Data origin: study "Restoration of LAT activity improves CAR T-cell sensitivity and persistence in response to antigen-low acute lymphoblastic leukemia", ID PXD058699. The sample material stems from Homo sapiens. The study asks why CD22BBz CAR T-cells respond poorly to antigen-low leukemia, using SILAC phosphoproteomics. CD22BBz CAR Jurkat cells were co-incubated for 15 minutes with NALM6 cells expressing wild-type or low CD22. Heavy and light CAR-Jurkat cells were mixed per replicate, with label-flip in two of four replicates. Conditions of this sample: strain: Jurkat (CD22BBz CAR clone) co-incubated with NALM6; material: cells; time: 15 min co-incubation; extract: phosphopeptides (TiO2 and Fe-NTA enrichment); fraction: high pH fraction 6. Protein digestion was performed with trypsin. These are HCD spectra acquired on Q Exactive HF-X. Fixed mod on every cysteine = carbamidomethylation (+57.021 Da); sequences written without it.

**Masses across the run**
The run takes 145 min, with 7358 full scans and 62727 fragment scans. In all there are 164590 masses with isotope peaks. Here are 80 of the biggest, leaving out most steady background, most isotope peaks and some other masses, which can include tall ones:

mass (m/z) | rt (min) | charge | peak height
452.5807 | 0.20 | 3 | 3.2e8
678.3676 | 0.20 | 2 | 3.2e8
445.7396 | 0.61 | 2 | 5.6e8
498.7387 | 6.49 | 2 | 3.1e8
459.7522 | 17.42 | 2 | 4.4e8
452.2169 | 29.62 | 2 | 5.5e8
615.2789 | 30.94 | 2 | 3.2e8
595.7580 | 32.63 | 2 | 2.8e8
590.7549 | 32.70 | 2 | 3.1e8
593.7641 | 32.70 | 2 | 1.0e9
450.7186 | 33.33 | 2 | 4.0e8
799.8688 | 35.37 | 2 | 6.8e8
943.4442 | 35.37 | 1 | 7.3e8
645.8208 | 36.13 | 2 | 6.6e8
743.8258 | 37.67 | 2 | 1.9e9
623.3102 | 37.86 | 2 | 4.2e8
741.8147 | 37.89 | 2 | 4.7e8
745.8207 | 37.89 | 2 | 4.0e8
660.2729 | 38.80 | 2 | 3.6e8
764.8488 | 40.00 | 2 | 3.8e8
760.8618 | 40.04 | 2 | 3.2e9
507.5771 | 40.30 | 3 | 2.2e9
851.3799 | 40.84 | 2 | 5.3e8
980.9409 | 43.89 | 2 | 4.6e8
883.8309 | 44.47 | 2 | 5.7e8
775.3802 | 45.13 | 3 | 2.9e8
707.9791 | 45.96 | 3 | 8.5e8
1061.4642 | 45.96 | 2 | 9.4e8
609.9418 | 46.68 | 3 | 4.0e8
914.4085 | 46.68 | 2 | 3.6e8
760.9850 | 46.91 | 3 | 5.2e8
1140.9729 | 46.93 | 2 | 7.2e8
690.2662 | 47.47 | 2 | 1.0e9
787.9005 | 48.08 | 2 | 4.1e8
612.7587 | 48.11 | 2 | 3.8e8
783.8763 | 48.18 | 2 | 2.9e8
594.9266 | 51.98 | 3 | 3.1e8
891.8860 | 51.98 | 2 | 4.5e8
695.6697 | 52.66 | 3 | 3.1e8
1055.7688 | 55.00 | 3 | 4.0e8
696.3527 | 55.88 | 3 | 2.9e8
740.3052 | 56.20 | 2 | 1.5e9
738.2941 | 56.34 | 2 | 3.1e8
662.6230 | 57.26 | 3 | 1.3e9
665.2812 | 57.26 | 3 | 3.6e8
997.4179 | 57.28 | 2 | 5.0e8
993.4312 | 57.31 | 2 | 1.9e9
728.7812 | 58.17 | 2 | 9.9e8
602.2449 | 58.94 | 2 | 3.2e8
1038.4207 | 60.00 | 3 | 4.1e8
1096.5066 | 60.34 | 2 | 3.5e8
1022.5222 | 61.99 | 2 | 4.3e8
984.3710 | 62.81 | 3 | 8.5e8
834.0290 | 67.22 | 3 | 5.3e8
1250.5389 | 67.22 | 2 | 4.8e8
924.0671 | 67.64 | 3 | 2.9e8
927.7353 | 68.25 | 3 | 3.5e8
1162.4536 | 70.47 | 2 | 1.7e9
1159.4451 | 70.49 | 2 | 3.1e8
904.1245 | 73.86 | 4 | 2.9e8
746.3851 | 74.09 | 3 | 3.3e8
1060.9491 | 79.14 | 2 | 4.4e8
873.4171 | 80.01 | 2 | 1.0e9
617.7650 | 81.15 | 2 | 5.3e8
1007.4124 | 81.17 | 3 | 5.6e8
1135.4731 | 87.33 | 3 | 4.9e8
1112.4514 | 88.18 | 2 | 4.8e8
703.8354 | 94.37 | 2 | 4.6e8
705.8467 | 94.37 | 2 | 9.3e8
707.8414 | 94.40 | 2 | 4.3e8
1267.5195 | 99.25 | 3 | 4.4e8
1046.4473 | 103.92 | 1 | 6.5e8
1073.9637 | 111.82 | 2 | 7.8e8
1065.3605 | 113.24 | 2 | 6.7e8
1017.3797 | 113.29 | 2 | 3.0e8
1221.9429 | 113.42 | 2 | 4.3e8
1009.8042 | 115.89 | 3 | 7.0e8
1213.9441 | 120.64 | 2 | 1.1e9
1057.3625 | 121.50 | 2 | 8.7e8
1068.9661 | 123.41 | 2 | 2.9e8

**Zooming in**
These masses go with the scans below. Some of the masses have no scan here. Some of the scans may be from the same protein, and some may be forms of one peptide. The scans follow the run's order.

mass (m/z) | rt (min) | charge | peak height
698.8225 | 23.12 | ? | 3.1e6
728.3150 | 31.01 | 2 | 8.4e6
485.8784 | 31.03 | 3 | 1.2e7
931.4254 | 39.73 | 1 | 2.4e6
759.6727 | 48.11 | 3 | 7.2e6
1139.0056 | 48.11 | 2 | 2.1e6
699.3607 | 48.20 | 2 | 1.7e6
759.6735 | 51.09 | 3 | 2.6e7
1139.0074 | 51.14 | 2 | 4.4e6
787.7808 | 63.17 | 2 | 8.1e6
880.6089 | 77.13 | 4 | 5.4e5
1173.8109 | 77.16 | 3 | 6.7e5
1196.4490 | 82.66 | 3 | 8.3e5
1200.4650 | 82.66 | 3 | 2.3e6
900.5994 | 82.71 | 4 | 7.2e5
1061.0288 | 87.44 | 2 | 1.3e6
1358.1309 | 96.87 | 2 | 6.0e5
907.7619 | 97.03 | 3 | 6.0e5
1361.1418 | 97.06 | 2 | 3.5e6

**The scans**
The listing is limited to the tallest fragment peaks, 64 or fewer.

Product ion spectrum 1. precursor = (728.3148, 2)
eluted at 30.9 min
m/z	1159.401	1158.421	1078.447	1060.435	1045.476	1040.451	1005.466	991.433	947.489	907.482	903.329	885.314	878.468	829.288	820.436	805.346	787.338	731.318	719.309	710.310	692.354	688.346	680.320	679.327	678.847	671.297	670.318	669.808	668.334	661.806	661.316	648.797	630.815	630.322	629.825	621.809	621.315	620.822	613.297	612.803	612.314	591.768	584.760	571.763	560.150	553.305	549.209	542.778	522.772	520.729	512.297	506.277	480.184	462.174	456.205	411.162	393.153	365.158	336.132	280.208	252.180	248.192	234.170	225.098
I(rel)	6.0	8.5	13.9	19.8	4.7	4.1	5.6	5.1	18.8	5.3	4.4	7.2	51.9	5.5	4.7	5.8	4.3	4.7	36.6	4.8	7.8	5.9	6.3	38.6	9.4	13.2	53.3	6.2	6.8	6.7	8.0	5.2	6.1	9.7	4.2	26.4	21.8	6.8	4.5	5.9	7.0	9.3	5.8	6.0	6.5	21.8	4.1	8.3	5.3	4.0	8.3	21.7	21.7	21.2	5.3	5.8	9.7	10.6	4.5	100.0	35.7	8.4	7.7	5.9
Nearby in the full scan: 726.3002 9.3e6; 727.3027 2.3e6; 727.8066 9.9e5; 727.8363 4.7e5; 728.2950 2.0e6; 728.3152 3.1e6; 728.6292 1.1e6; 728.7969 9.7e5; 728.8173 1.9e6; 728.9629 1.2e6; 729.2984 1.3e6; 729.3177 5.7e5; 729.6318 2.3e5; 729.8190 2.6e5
Leading candidate: EGSHS[Phospho]PLDSADVR[Label:13C(6)] (99%)
Source protein: G-protein-signaling modulator 1 (GPSM1, Q86YR5)
Ions assigned:
internal SH: 225.10
y2+: 280.21
b4-H2O+: 393.15
b4+: 411.16
b5-H3PO4+: 480.18
y10-H3PO4++: 542.78
y5+: 553.31
b5-H2O+: 560.15
y10++: 591.77
y6+: 668.33
precursor-H3PO4++: 679.33
precursor-H2O++: 719.31
b8-H3PO4+: 805.35
y8+: 878.47
b8-H2O+: 885.31
b8+: 903.33
y9-H3PO4+: 947.49
y9+: 1045.48
b11-H3PO4+: 1078.45
b11-H2O+: 1158.42

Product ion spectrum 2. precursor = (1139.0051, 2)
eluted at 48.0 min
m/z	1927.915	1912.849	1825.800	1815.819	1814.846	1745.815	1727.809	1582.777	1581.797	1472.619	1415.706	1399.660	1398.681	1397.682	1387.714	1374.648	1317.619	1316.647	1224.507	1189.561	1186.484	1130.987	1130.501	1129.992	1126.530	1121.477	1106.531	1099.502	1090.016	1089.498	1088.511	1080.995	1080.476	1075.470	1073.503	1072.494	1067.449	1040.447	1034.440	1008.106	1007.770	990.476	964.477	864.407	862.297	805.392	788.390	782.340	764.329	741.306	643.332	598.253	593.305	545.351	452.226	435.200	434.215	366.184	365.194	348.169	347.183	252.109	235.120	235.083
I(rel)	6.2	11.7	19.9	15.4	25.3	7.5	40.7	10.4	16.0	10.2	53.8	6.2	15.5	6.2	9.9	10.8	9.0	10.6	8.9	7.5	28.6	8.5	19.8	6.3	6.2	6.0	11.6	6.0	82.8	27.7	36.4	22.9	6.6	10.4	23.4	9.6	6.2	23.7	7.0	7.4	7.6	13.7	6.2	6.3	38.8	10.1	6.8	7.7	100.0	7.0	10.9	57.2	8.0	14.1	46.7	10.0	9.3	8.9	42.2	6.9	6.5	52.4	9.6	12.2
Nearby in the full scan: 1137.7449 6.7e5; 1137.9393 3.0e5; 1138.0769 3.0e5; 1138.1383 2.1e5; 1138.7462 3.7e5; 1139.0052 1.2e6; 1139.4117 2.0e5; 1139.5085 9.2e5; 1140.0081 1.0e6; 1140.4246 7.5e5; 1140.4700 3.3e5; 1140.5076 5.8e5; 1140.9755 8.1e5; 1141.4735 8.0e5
Leading candidate: NHLSPQQGGATPQVPS[Phospho]PCCR[Label:13C(6)] (99%)
Source protein: Sentrin-specific protease 3 (SENP3, Q9H4L4)
Ions assigned:
b2-NH3+: 235.08
b2+: 252.11
b3-H2O+: 347.18
b3-NH3+: 348.17
b3+: 365.19
b4-H2O+: 434.22
b4-NH3+: 435.20
b4+: 452.23
y4+: 598.25
y6-H3PO4+: 764.33
b7+: 805.39
y6+: 862.30
y16-H3PO4++: 864.41
b10+: 990.48
b11-H2O+: 1073.50
y9-H3PO4+: 1088.51
precursor-H3PO4++: 1090.02
precursor-H2O++: 1129.99
precursor-NH3++: 1130.50
y9+: 1186.48
y10-H3PO4+: 1189.56
b13+: 1316.65
y12-H3PO4+: 1317.62
y13-H3PO4+: 1374.65
a14+: 1387.71
b14-H2O+: 1397.68
b14-NH3+: 1398.68
b14+: 1415.71
y13+: 1472.62
y16-H3PO4+: 1727.81
y17-H3PO4+: 1814.85
y16+: 1825.80
y18-H3PO4+: 1927.92

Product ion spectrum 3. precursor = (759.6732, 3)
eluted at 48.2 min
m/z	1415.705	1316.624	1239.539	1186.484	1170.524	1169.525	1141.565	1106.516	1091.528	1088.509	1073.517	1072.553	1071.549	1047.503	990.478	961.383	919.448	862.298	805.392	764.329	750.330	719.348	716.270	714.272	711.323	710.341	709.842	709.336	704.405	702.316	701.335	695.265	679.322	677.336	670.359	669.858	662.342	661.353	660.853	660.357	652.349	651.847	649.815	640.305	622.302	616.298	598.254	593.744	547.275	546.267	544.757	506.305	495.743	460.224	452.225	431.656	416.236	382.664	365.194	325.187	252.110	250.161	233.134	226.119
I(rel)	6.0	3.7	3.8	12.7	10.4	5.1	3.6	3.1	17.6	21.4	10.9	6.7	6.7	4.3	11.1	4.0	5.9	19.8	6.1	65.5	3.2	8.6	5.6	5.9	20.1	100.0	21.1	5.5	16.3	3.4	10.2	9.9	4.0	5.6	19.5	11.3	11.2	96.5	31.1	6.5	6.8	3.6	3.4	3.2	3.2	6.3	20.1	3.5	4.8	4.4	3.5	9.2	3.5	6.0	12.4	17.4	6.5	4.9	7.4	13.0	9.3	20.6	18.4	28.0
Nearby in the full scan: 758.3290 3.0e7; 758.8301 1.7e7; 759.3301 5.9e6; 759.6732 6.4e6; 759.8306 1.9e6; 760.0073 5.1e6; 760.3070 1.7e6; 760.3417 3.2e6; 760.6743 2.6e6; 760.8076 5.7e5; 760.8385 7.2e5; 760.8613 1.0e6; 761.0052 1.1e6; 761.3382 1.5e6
The same neutral mass as scan 2, in a different charge state and at about the same time. The peaks in common include scan 2's b4+, b7+, b10+, b13+, b14+, y4+, y6+ and y9+.
Leading candidate: NHLSPQQGGATPQVPS[Phospho]PCCR[Label:13C(6)] (99%)
Source protein: Sentrin-specific protease 3 (SENP3, Q9H4L4)
Ions assigned:
b2+: 252.11
internal PQV: 325.19
b3+: 365.19
y6-H3PO4++: 382.66
y6++: 431.66
b4+: 452.23
b9++: 460.22
b10++: 495.74
y9-H3PO4++: 544.76
b11++: 546.27
y9++: 593.74
y4+: 598.25
b13-H2O++: 649.82
b6+: 677.34
y6-H3PO4+: 764.33
b7+: 805.39
y6+: 862.30
b9+: 919.45
y7+: 961.38
b10+: 990.48
b11-H2O+: 1073.52
y9-H3PO4+: 1088.51
b11+: 1091.53
y9+: 1186.48
b13+: 1316.62
b14+: 1415.71

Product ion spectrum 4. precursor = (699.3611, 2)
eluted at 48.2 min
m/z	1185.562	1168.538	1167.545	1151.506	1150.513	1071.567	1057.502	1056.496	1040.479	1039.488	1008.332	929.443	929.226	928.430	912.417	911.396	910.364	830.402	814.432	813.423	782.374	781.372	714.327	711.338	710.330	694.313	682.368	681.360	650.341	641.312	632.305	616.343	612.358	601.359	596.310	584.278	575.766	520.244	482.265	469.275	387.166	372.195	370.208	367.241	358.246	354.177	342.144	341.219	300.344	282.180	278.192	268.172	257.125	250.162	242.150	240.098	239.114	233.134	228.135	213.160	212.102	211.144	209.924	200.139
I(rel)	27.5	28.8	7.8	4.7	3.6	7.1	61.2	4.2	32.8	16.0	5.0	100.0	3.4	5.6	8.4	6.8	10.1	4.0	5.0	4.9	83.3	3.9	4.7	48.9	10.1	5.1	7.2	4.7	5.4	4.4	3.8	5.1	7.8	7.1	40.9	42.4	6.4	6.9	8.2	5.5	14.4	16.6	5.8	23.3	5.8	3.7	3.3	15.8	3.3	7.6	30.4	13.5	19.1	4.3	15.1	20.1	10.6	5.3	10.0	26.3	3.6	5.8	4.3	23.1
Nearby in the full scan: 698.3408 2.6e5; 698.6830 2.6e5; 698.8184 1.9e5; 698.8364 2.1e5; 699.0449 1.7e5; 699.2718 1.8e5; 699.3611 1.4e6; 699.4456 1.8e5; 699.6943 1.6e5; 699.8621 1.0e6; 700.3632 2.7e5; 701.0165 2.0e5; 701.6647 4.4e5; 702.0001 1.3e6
Leading candidate: VLQQFADNDVSR[Label:13C(6)] (99%)
Source protein: Peroxisomal multifunctional enzyme type 2 (HSD17B4, P51659)
Ions assigned:
b2+: 213.16
internal LQ: 242.15
y2-H2O+: 250.16
internal QQ: 257.13
y2+: 268.17
b3+: 341.22
y3+: 367.24
internal LQQ: 370.21
b4+: 469.28
y4+: 482.27
y9-H2O++: 520.24
y10-H2O++: 584.28
y5+: 596.31
b5+: 616.34
y11-NH3++: 641.31
y6-NH3+: 694.31
y6+: 711.34
y7+: 782.37
y8-NH3+: 912.42
y8+: 929.44
y9-H2O+: 1039.49
y9-NH3+: 1040.48
y9+: 1057.50
y10-H2O+: 1167.55
y10-NH3+: 1168.54
y10+: 1185.56

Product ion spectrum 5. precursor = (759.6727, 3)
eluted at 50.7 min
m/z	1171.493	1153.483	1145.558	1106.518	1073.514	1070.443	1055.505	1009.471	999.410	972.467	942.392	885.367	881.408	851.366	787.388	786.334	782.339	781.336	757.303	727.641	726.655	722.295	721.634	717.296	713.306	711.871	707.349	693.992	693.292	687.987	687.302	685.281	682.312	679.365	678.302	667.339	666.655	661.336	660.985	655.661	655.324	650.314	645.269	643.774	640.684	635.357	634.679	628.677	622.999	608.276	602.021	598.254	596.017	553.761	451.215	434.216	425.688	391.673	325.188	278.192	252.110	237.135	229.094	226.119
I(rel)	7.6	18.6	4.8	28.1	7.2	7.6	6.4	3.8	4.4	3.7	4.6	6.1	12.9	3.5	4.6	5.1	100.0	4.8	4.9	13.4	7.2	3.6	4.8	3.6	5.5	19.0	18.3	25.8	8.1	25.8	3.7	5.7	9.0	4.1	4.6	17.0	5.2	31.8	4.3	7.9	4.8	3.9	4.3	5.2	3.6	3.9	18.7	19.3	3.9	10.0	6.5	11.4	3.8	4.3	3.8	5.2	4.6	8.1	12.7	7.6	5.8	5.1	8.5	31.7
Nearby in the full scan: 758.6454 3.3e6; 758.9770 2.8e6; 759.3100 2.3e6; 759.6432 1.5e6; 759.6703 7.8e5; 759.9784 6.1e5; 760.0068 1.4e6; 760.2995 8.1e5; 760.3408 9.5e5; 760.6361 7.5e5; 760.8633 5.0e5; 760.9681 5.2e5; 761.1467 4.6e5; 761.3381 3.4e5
Leading candidate: NHLS[Phospho]PQQGGATPQVPSPCCR[Label:13C(6)] (99%)
Source protein: Sentrin-specific protease 3 (SENP3, Q9H4L4)
Ions assigned:
b2+: 252.11
internal PQV: 325.19
y6++: 391.67
b4-H3PO4+: 434.22
b9-H3PO4++: 451.22
y9++: 553.76
y4+: 598.25
y5+: 685.28
b6+: 757.30
y6+: 782.34
b7-H3PO4+: 787.39
y7+: 881.41
b7+: 885.37
b8+: 942.39
b10-H3PO4+: 972.47
b9+: 999.41
y8+: 1009.47
b10+: 1070.44
b11-H3PO4+: 1073.51
y9+: 1106.52
b11-H2O+: 1153.48
b11+: 1171.49

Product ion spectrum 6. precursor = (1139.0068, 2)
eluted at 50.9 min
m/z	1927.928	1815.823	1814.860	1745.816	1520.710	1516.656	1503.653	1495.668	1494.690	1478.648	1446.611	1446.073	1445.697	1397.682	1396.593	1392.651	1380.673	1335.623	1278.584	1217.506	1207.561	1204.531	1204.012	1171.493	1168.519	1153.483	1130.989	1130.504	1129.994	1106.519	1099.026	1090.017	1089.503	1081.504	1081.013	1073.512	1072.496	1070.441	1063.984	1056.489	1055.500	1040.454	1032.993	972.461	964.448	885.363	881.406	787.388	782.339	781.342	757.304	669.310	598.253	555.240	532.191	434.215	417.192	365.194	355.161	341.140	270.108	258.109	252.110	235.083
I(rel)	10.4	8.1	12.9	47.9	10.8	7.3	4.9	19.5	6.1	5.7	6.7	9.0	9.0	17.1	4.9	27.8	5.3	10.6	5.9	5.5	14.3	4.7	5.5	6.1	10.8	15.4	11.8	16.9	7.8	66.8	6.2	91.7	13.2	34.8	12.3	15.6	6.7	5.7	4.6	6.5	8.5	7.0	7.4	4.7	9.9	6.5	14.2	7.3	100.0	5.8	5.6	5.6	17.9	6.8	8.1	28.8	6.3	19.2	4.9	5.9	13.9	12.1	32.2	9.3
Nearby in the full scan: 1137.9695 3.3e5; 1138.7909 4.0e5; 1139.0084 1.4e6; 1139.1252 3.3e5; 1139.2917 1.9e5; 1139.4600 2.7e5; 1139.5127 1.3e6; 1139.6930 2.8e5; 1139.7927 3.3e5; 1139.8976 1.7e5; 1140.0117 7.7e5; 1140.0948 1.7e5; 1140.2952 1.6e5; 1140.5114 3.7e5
Same neutral mass as scan 3, at another charge, but 3 min later. A modification may sit on another residue here, which would move the fragments between the two sites. Shared peaks include that scan's b2+, b3+ and y4+.
Leading candidate: NHLS[Phospho]PQQGGATPQVPSPCCR[Label:13C(6)] (99%)
Source protein: Sentrin-specific protease 3 (SENP3, Q9H4L4)
Ions assigned:
b2-NH3+: 235.08
b2+: 252.11
b3+: 365.19
b4-H3PO4+: 434.22
b4+: 532.19
y4+: 598.25
b6+: 757.30
y6+: 782.34
b7-H3PO4+: 787.39
y7+: 881.41
b7+: 885.36
b10-H3PO4+: 972.46
y19-H3PO4++: 1032.99
b10+: 1070.44
b11-H3PO4+: 1073.51
precursor-H3PO4++: 1090.02
y9+: 1106.52
precursor-H2O++: 1129.99
precursor-H2O++ isotope: 1130.50
b11-H2O+: 1153.48
b11+: 1171.49
y10+: 1207.56
y12+: 1335.62
y13+: 1392.65
b13+: 1396.59
b14-H3PO4+: 1397.68
b14-NH3+: 1478.65
b14+: 1495.67
y14+: 1520.71
y16+: 1745.82
y18-H3PO4+: 1927.93

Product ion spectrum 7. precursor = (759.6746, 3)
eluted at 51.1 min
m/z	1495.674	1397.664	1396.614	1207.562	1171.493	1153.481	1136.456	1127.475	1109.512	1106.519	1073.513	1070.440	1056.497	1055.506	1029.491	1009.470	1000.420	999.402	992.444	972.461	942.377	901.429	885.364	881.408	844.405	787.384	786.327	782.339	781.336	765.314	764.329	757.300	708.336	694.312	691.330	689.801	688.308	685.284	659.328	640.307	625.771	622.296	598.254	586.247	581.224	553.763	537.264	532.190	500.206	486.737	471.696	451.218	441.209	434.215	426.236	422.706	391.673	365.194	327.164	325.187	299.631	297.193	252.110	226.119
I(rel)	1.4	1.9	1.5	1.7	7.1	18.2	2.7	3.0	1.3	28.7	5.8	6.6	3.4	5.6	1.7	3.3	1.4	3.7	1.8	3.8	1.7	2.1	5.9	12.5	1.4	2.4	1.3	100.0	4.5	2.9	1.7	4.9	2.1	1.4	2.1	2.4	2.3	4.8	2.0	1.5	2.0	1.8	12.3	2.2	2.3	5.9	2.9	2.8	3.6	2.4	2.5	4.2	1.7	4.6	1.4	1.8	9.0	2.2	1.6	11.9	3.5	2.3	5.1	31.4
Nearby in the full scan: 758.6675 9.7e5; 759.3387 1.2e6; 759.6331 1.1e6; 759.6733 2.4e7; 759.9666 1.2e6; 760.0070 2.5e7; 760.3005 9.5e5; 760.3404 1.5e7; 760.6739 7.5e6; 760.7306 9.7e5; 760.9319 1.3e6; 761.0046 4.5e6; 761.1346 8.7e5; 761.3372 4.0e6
The same neutral mass as scan 6, at another charge and at about the same time. Shared peaks include scan 6's b11+, b13+, b14+, y4+, y6+, y7+, y9+ and y10+.
Leading candidate: NHLS[Phospho]PQQGGATPQVPSPCCR[Label:13C(6)] (99%)
Source protein: Sentrin-specific protease 3 (SENP3, Q9H4L4)
Ions assigned:
internal PQ: 226.12
b2+: 252.11
y4++: 299.63
internal PQV: 325.19
internal TPQ: 327.16
b3+: 365.19
y6++: 391.67
b8-H3PO4++: 422.71
internal TPQV: 426.24
b4-H3PO4+: 434.22
y7++: 441.21
b9-H3PO4++: 451.22
b8++: 471.70
b10-H3PO4++: 486.74
b9++: 500.21
b4+: 532.19
b11-H3PO4++: 537.26
y9++: 553.76
y4-NH3+: 581.22
b11++: 586.25
y4+: 598.25
b12-H2O++: 625.77
b6-H3PO4+: 659.33
y5+: 685.28
y13-NH3++: 688.31
b13-H2O++: 689.80
b6+: 757.30
y6-H2O+: 764.33
y6-NH3+: 765.31
y6+: 782.34
b7-H3PO4+: 787.38
b8-H3PO4+: 844.41
y7+: 881.41
b7+: 885.36
b9-H3PO4+: 901.43
b8+: 942.38
b10-H3PO4+: 972.46
y8-NH3+: 992.44
b9+: 999.40
y8+: 1009.47
b10+: 1070.44
b11-H3PO4+: 1073.51
y9+: 1106.52
b11-H2O+: 1153.48
b11+: 1171.49
y10+: 1207.56
b13+: 1396.61
b14+: 1495.67

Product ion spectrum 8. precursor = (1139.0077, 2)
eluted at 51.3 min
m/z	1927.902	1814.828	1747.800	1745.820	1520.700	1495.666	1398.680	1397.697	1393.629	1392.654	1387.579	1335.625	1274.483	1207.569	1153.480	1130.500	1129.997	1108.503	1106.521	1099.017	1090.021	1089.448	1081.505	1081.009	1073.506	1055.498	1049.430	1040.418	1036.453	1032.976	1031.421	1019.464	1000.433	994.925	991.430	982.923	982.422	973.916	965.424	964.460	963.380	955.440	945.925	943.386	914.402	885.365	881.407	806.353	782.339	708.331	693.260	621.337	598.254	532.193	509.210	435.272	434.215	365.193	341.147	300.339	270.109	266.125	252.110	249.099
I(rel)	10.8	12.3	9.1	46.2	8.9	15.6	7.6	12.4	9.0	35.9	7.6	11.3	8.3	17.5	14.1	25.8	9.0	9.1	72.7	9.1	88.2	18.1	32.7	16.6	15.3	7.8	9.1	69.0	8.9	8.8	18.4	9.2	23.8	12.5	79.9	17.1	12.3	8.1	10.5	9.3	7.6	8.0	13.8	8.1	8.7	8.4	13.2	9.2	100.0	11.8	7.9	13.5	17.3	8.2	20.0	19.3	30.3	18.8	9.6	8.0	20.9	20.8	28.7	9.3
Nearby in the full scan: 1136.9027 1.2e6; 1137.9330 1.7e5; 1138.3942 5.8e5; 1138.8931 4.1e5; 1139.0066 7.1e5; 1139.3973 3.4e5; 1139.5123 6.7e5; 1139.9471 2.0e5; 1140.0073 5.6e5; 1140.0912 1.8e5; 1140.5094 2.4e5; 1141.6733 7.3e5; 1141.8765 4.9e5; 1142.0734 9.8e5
The same neutral mass as scan 7, in a different charge state and at about the same time. The peaks in common include that scan's b4+, b7+, b14+, y4+, y6+, y7+, y9+ and y10+.
Leading candidate: NHLS[Phospho]PQQGGATPQVPSPCCR[Label:13C(6)] (99%)
Source protein: Sentrin-specific protease 3 (SENP3, Q9H4L4)
Ions assigned:
b2+: 252.11
b3+: 365.19
b4-H3PO4+: 434.22
b4+: 532.19
y4+: 598.25
y6+: 782.34
y7+: 881.41
b7+: 885.37
y18-H3PO4++: 964.46
b19-NH3++: 1040.42
b11-H3PO4+: 1073.51
precursor-H3PO4++: 1090.02
y9+: 1106.52
precursor-H2O++: 1130.00
precursor-NH3++: 1130.50
b11-H2O+: 1153.48
y10+: 1207.57
y12+: 1335.63
y13+: 1392.65
b14-H3PO4+: 1397.70
b14+: 1495.67
y14+: 1520.70
y16+: 1745.82
y17-H3PO4+: 1814.83

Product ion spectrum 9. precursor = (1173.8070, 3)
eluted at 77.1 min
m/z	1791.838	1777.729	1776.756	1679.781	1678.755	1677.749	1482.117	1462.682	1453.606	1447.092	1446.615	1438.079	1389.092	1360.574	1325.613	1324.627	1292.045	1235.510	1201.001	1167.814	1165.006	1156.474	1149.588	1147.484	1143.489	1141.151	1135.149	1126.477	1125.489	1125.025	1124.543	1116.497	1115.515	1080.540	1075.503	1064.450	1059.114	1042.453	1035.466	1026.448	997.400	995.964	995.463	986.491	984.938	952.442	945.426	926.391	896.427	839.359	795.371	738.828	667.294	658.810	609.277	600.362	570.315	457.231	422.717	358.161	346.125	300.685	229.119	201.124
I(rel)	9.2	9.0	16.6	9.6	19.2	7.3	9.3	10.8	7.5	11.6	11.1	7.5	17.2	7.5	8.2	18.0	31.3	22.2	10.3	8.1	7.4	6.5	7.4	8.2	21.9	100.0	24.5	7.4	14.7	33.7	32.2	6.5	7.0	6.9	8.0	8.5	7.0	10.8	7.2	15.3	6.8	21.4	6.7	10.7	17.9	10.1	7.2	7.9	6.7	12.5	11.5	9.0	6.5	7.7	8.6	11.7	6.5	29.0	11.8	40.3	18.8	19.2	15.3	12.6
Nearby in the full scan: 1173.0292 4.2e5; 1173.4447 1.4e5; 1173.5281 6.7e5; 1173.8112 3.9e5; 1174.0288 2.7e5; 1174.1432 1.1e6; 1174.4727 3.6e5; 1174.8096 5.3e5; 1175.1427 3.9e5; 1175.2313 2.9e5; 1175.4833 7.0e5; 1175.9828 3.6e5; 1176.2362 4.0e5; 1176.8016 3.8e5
Leading candidate: TEDLADGHLS[Phospho]DSDDYSELCVEEDEDQR[Label:13C(6)]ER[Label:13C(6)] (99%)
Source protein: Zinc finger protein 839 (ZNF839, A8K0R7)
Ions assigned:
internal DL-CO: 201.12
internal DL: 229.12
y4++: 300.69
b3+: 346.13
internal EDL: 358.16
y6++: 422.72
y4+: 600.36
y9++: 609.28
y10++: 658.81
y11++: 738.83
y12++: 795.37
b8+: 839.36
b9+: 952.44
y15++: 984.94
y16++: 1042.45
precursor-H3PO4+++: 1141.15
y18++: 1143.49
precursor-H2O+++: 1167.81
y19++: 1201.00
y20-H3PO4++: 1235.51
y21-H3PO4++: 1292.05
y22-H3PO4++: 1360.57
y23-H3PO4++: 1389.09
y23++: 1438.08
y24-H3PO4++: 1446.62
y25-H3PO4++: 1482.12

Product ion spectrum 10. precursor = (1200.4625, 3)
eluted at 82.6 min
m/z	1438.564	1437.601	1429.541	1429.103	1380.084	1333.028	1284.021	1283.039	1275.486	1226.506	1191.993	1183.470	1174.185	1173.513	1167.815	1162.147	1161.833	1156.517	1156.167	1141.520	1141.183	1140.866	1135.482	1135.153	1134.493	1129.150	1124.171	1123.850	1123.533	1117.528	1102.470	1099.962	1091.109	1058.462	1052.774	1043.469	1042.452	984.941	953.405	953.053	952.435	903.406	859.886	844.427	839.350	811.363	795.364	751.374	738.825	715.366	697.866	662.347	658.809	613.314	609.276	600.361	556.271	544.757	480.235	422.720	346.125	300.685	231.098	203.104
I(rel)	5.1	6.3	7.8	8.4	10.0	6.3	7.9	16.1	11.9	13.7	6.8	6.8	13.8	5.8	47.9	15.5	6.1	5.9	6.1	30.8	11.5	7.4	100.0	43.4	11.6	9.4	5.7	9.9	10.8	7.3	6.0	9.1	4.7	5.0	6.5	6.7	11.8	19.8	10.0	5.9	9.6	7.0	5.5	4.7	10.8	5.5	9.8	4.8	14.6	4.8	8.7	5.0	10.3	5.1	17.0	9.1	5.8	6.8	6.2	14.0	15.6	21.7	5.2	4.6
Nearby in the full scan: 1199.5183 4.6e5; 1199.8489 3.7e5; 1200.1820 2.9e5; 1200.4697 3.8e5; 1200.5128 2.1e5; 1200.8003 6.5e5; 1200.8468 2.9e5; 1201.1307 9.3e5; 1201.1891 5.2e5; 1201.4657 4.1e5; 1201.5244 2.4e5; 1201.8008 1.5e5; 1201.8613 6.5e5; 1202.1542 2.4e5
Compared with scan 9, this peptide measures about 79.97 Da heavier. The peaks in common include scan 9's y4++, y6++, y9++, y10++, y11++, y12++, y15++ and y16++. Shifted by that mass, divided by the ion's charge: that scan's y18++ to 1183.47.
Leading candidate: TEDLADGHLS[Phospho]DS[Phospho]DDYSELCVEEDEDQR[Label:13C(6)]ER[Label:13C(6)] (99%)
Source protein: Zinc finger protein 839 (ZNF839, A8K0R7)
Ions assigned:
a2+: 203.10
b2+: 231.10
y4++: 300.69
b3+: 346.13
y6++: 422.72
y7++: 480.24
y8++: 544.76
y4+: 600.36
y9++: 609.28
y10++: 658.81
y11++: 738.83
y12++: 795.36
a8+: 811.36
b8+: 839.35
y6+: 844.43
y13++: 859.89
y14++: 903.41
b9+: 952.44
y15++: 984.94
y16++: 1042.45
y17++: 1099.96
precursor-H3PO4+++: 1167.82
y18++: 1183.47
y19-H3PO4++: 1191.99
y20-H3PO4++: 1275.49

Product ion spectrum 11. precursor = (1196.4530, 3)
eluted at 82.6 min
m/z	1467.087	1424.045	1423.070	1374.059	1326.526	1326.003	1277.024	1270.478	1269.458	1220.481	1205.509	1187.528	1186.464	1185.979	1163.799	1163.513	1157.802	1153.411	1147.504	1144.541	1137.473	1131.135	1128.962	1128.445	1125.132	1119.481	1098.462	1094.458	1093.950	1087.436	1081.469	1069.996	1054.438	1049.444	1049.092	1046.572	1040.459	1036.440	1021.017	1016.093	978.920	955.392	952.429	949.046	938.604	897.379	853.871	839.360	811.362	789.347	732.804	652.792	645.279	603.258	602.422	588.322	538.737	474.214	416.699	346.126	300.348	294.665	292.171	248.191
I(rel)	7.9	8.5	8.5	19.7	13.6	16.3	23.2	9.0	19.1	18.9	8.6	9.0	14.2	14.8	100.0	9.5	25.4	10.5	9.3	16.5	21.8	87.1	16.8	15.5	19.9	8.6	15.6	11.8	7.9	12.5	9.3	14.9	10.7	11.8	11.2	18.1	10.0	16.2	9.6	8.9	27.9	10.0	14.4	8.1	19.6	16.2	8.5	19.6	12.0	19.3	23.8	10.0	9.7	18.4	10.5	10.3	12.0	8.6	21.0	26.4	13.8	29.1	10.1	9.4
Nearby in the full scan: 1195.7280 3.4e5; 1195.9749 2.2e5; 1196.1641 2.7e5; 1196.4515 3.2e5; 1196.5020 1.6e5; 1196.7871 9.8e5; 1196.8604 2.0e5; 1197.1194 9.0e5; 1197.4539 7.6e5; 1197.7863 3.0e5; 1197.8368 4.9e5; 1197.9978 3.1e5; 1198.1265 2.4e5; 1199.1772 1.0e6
Against scan 10, the neutral mass is about 12.03 Da lighter. Shared peaks include that scan's b3+, b8+ and b9+. Moved by the same mass, divided by the ion's charge: scan 10's y4+ to 588.32, y4++ to 294.67, y6++ to 416.70, y7++ to 474.21, y8++ to 538.74.
Leading candidate: TEDLADGHLS[Phospho]DS[Phospho]DDYSELCVEEDEDQRER (99%)
Source protein: Zinc finger protein 839 (ZNF839, A8K0R7)
Ions assigned:
y4++: 294.67
b3+: 346.13
y6++: 416.70
y7++: 474.21
y8++: 538.74
y4+: 588.32
y9++: 603.26
b6+: 645.28
y10++: 652.79
y11++: 732.80
y12++: 789.35
a8+: 811.36
b8+: 839.36
y13++: 853.87
y14++: 897.38
b9+: 952.43
y15++: 978.92
y16++: 1036.44
y17++: 1093.95
y17++ isotope: 1094.46
y18-H3PO4++: 1128.45
precursor-H3PO4+++: 1163.80
y19-H3PO4++: 1185.98
y9+: 1205.51
y20-H3PO4++: 1269.46
y21-H3PO4++: 1326.00
y23-H3PO4++: 1423.07

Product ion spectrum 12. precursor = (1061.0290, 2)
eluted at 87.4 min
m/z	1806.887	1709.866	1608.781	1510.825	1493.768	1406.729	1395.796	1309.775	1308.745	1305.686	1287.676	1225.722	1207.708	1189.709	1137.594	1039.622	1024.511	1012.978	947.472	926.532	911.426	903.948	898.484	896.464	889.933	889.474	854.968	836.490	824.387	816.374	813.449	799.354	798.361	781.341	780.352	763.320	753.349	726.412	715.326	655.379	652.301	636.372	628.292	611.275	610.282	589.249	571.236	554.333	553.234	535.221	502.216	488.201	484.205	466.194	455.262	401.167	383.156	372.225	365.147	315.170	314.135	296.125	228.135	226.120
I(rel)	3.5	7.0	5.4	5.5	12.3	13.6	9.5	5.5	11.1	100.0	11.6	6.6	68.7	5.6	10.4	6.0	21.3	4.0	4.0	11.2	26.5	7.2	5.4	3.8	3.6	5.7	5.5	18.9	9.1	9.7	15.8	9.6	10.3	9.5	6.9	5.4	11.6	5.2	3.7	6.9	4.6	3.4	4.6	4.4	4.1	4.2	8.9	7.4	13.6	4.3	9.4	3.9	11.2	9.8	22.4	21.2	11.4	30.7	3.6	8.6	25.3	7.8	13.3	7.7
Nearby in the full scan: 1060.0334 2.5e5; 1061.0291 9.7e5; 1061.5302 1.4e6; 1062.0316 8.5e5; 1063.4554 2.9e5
Leading candidate: LNSPTDSTPALLSATVT[Phospho]PQK (99%)
Source protein: Regulator of cell cycle RGCC (RGCC, Q9H4X1)
Ions assigned:
internal PQ: 226.12
b2+: 228.14
internal PTD-H2O: 296.13
internal PTD: 314.14
b3+: 315.17
y3+: 372.23
internal SPTD: 401.17
y4-H3PO4+: 455.26
internal PTDST: 502.22
y4-H2O+: 535.22
y4+: 553.23
y5-H3PO4+: 554.33
b6-H2O+: 610.28
b6-NH3+: 611.28
b6+: 628.29
y5+: 652.30
y6-H3PO4+: 655.38
b7+: 715.33
y7-H3PO4+: 726.41
y6+: 753.35
b8-H2O+: 798.36
b8-NH3+: 799.35
y8-H3PO4+: 813.45
b8+: 816.37
y7+: 824.39
y17-H3PO4++: 854.97
y18-H3PO4++: 898.48
y17++: 903.95
y8+: 911.43
y9-H3PO4+: 926.53
y18++: 947.47
y9+: 1024.51
y10-H3PO4+: 1039.62
y10+: 1137.59
y12-H3PO4+: 1207.71
y12-H2O+: 1287.68
y12+: 1305.69
y13-H3PO4+: 1308.75
y14-H3PO4+: 1395.80
y13+: 1406.73
y14+: 1493.77
y15-H3PO4+: 1510.83
y15+: 1608.78
y17+: 1806.89

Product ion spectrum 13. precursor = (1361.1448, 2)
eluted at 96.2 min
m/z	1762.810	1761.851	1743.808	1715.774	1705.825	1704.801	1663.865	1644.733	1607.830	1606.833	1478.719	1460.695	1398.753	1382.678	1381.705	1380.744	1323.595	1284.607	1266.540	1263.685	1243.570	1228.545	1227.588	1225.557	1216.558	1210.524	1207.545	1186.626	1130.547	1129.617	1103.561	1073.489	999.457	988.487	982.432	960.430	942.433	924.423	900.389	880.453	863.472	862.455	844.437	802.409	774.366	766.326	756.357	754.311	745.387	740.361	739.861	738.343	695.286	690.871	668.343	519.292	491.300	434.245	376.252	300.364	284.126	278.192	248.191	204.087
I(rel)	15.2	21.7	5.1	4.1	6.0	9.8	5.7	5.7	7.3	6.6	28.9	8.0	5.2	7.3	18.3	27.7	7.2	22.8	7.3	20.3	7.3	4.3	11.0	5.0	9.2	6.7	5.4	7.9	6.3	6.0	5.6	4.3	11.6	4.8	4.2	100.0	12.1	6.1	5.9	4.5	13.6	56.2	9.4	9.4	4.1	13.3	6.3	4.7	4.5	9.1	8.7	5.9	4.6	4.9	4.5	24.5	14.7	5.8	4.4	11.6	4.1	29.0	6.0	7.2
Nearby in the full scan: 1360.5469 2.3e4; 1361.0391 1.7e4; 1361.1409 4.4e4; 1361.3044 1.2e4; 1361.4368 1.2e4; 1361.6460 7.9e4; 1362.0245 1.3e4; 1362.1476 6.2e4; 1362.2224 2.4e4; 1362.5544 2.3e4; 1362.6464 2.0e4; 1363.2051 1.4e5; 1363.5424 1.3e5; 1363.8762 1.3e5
Leading candidate: ETIQGTGSWGPEPPGPGIPPAYSS[Phospho]PR[Label:13C(6)] (85%); else ETIQGTGSWGPEPPGPGIPPAYS[Phospho]SPR[Label:13C(6)] (5%)
Same sequence; the site is what is uncertain.
Source protein: Sentrin-specific protease 3 (SENP3, Q9H4L4)
Ions assigned (best match):
y2+: 278.19
internal GPE: 284.13
y4-H3PO4+: 434.25
internal PPGPGI: 519.29
y6-H3PO4+: 668.34
y14-H3PO4++: 690.87
y5+: 695.29
y14++: 739.86
y14++ isotope: 740.36
b8-H2O+: 756.36
y6+: 766.33
b8+: 774.37
y8-H3PO4+: 862.46
b9-H2O+: 942.43
b9+: 960.43
b10-H2O+: 999.46
y11-H3PO4+: 1129.62
y10+: 1130.55
y12-H3PO4+: 1186.63
b12-H2O+: 1225.56
y11+: 1227.59
b12+: 1243.57
y12+: 1284.61
b13-NH3+: 1323.60
y14-H3PO4+: 1380.74
y14-H2O+: 1460.70
y14+: 1478.72
y16-H3PO4+: 1606.83
y16-H3PO4+ isotope: 1607.83
y17-H3PO4+: 1663.87
y16+: 1704.80
b18+: 1761.85

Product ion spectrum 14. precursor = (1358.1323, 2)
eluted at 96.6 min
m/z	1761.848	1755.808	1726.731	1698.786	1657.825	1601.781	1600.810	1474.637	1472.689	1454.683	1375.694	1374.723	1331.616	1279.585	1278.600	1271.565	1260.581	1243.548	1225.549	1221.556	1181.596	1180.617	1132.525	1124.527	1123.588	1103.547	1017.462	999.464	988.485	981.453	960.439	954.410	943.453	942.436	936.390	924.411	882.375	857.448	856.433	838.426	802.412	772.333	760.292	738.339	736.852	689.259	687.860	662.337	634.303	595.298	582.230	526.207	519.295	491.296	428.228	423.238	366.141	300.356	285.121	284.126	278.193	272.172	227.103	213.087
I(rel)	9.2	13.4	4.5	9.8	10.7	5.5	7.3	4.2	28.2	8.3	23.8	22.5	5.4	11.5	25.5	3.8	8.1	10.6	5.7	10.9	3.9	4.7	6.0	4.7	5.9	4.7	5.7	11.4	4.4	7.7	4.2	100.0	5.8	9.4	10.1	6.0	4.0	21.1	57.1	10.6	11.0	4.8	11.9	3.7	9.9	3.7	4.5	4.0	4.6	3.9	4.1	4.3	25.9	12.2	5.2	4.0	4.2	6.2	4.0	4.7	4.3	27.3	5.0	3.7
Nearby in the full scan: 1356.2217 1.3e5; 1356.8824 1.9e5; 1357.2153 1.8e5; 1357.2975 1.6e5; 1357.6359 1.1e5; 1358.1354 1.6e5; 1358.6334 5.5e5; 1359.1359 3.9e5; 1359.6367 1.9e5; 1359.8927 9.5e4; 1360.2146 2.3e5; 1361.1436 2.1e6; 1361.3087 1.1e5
Relative to scan 13, the neutral mass is about 6.03 Da lighter. Shared peaks include scan 13's b9+, b12+ and b18+. Shifted by that mass: that scan's y2+ to 272.17, y5+ to 689.26, y6+ to 760.29, y10+ to 1124.53, y11+ to 1221.56.
Leading candidate: ETIQGTGSWGPEPPGPGIPPAYSS[Phospho]PR (80%); else ETIQGTGSWGPEPPGPGIPPAYS[Phospho]SPR (5%)
Same sequence; the site is what is uncertain.
Source protein: Sentrin-specific protease 3 (SENP3, Q9H4L4)
Ions assigned (best match):
b2-H2O+: 213.09
internal PE: 227.10
y2+: 272.17
internal GPE: 284.13
y4-H3PO4+: 428.23
internal PPGPGI: 519.30
y4+: 526.21
y6-H3PO4+: 662.34
y14-H3PO4++: 687.86
y5+: 689.26
y14++: 736.85
y6+: 760.29
y8-H3PO4+: 856.43
y8-H2O+: 936.39
b9-H2O+: 942.44
y8+: 954.41
b9+: 960.44
b10-H2O+: 999.46
b10+: 1017.46
y11-H3PO4+: 1123.59
y10+: 1124.53
y12-H3PO4+: 1180.62
y11+: 1221.56
b12-H2O+: 1225.55
b12+: 1243.55
y12-H2O+: 1260.58
y12+: 1278.60
y14-H3PO4+: 1374.72
y14-H2O+: 1454.68
y14+: 1472.69
y16-H3PO4+: 1600.81
y17-H3PO4+: 1657.83
y16+: 1698.79
y17+: 1755.81
b18+: 1761.85

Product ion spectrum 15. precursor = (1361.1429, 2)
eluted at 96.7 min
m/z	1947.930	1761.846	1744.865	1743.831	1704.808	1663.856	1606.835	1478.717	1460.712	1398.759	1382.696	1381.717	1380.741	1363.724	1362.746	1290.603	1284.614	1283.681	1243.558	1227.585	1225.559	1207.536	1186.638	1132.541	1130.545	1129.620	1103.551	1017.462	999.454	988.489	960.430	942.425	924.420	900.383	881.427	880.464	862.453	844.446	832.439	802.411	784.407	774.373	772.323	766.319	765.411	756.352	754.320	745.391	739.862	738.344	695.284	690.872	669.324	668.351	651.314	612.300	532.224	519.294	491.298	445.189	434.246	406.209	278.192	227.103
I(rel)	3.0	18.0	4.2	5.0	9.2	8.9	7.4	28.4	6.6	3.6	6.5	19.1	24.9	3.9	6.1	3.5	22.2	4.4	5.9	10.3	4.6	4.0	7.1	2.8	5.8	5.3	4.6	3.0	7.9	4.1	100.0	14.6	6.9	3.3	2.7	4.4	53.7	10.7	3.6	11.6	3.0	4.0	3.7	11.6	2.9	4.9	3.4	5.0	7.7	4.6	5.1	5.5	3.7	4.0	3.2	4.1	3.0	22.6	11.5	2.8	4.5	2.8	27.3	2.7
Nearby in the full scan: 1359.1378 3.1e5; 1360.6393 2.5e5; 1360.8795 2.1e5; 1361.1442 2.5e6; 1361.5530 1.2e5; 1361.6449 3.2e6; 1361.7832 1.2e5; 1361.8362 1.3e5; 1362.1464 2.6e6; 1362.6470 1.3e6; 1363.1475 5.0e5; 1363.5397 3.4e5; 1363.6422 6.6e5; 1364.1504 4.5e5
The same precursor as scan 13 and at about the same time. The peaks in common include scan 13's y5+, y6+, y10+, y11+, y12+, y14+, y14++ and y16+.
Leading candidate: ETIQGTGSWGPEPPGPGIPPAYSS[Phospho]PR[Label:13C(6)] (98%)
Source protein: Sentrin-specific protease 3 (SENP3, Q9H4L4)
Ions assigned:
internal PE: 227.10
y2+: 278.19
internal PPGPG: 406.21
y4-H3PO4+: 434.25
y3+: 445.19
internal PPGPGI: 519.29
y4+: 532.22
b6-H2O+: 612.30
y6-H3PO4+: 668.35
b7-H2O+: 669.32
y14-H3PO4++: 690.87
y5+: 695.28
y14++: 739.86
b8-H2O+: 756.35
y7-H3PO4+: 765.41
y6+: 766.32
b8+: 774.37
y17-H3PO4++: 832.44
y8-H3PO4+: 862.45
y17++: 881.43
b9-H2O+: 942.43
b9+: 960.43
b10-H2O+: 999.45
b10+: 1017.46
y11-H3PO4+: 1129.62
y10+: 1130.55
y12-H3PO4+: 1186.64
b12-H2O+: 1225.56
y11+: 1227.59
b12+: 1243.56
y13-H3PO4+: 1283.68
y12+: 1284.61
y14-H3PO4+: 1380.74
y14-H2O+: 1460.71
y14+: 1478.72
y16-H3PO4+: 1606.84
y17-H3PO4+: 1663.86
y16+: 1704.81
b18-H2O+: 1743.83
b18+: 1761.85
y18+: 1947.93

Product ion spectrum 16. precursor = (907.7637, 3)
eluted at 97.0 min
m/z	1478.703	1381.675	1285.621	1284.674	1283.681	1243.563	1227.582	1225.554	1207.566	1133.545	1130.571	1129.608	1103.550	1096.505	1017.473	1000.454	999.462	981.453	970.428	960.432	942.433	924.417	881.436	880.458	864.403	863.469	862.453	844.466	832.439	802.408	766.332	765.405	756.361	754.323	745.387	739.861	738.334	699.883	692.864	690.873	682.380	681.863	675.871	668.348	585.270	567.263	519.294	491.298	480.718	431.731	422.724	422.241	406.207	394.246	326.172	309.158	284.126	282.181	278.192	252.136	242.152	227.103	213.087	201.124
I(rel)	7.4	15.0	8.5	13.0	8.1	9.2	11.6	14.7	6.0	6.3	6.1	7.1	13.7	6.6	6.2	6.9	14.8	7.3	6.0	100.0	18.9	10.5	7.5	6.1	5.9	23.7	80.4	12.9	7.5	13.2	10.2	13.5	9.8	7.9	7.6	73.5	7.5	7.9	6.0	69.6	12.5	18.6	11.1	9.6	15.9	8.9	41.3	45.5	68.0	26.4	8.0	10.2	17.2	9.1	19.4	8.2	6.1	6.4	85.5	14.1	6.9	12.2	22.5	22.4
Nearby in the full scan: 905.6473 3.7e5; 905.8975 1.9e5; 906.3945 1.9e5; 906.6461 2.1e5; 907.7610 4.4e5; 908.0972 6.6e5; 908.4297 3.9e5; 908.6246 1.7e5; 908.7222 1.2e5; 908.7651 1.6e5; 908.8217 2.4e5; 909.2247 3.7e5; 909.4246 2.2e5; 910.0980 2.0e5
The same neutral mass as scan 15, in a different charge state and at about the same time. Recurring here: scan 15's b10+, b12+, y2+, y6+, y11+, y14+, y14++ and y17++.
Leading candidate: ETIQGTGSWGPEPPGPGIPPAYSS[Phospho]PR[Label:13C(6)] (80%); else ETIQGTGSWGPEPPGPGIPPAYS[Phospho]SPR[Label:13C(6)] (10%)
Same sequence; the site is what is uncertain.
Source protein: Sentrin-specific protease 3 (SENP3, Q9H4L4)
Ions assigned (best match):
b2-H2O+: 213.09
internal PE: 227.10
internal IQ: 242.15
internal PPG: 252.14
y2+: 278.19
internal GPE: 284.13
internal PGPG: 309.16
b3-H2O+: 326.17
internal PPGPG: 406.21
internal PGPGI: 422.24
y8-H3PO4++: 431.73
y8++: 480.72
internal PPGPGI: 519.29
y6-H3PO4+: 668.35
y14-H3PO4++: 690.87
y14++: 739.86
b8-H2O+: 756.36
y7-H3PO4+: 765.41
y6+: 766.33
y17-H3PO4++: 832.44
y8-H3PO4+: 862.45
y17++: 881.44
b9-H2O+: 942.43
b9+: 960.43
b10-H2O+: 999.46
b10-NH3+: 1000.45
b10+: 1017.47
b11-H2O+: 1096.51
y11-H3PO4+: 1129.61
b12-H2O+: 1225.55
y11+: 1227.58
b12+: 1243.56
y13-H3PO4+: 1283.68
y13+: 1381.68
y14+: 1478.70

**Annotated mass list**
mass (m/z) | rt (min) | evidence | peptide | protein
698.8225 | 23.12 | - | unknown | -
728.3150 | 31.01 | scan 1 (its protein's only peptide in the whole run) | EGSHS[Phospho]PLDSADVR[Label:13C(6)] | GPSM1 (rests on one peptide)
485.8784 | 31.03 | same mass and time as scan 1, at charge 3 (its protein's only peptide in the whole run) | EGSHS[Phospho]PLDSADVR[Label:13C(6)] | GPSM1 (rests on one peptide)
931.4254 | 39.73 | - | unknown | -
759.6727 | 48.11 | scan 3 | NHLSPQQGGATPQVPS[Phospho]PCCR[Label:13C(6)] | SENP3
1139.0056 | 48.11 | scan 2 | NHLSPQQGGATPQVPS[Phospho]PCCR[Label:13C(6)] | SENP3
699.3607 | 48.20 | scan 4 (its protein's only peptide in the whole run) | VLQQFADNDVSR[Label:13C(6)] | HSD17B4 (rests on one peptide)
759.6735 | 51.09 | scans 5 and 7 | NHLS[Phospho]PQQGGATPQVPSPCCR[Label:13C(6)] | SENP3
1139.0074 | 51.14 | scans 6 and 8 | NHLS[Phospho]PQQGGATPQVPSPCCR[Label:13C(6)] | SENP3
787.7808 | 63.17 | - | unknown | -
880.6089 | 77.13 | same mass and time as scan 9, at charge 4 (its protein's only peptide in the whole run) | TEDLADGHLS[Phospho]DSDDYSELCVEEDEDQR[Label:13C(6)]ER[Label:13C(6)] | ZNF839 (rests on one peptide)
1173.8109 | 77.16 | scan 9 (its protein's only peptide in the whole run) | TEDLADGHLS[Phospho]DSDDYSELCVEEDEDQR[Label:13C(6)]ER[Label:13C(6)] | ZNF839 (rests on one peptide)
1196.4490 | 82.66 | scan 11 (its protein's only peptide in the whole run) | TEDLADGHLS[Phospho]DS[Phospho]DDYSELCVEEDEDQRER | ZNF839 (rests on one peptide)
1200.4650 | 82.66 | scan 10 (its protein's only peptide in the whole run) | TEDLADGHLS[Phospho]DS[Phospho]DDYSELCVEEDEDQR[Label:13C(6)]ER[Label:13C(6)] | ZNF839 (rests on one peptide)
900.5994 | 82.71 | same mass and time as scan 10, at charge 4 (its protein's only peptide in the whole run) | TEDLADGHLS[Phospho]DS[Phospho]DDYSELCVEEDEDQR[Label:13C(6)]ER[Label:13C(6)] | ZNF839 (rests on one peptide)
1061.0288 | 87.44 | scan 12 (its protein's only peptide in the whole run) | LNSPTDSTPALLSATVT[Phospho]PQK | RGCC (rests on one peptide)
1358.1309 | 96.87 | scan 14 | ETIQGTGSWGPEPPGPGIPPAYSS[Phospho]PR (site uncertain) | SENP3
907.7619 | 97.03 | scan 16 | ETIQGTGSWGPEPPGPGIPPAYSS[Phospho]PR[Label:13C(6)] (site uncertain) | SENP3
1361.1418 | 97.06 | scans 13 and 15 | ETIQGTGSWGPEPPGPGIPPAYSS[Phospho]PR[Label:13C(6)] | SENP3

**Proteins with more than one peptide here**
- Scans 2, 3, 5, 6, 7, 8, 13, 14, 15 and 16: 2 peptides of Sentrin-specific protease 3 (SENP3, Q9H4L4). These scans cover residues 3-28 and 166-185 of its 574 residues.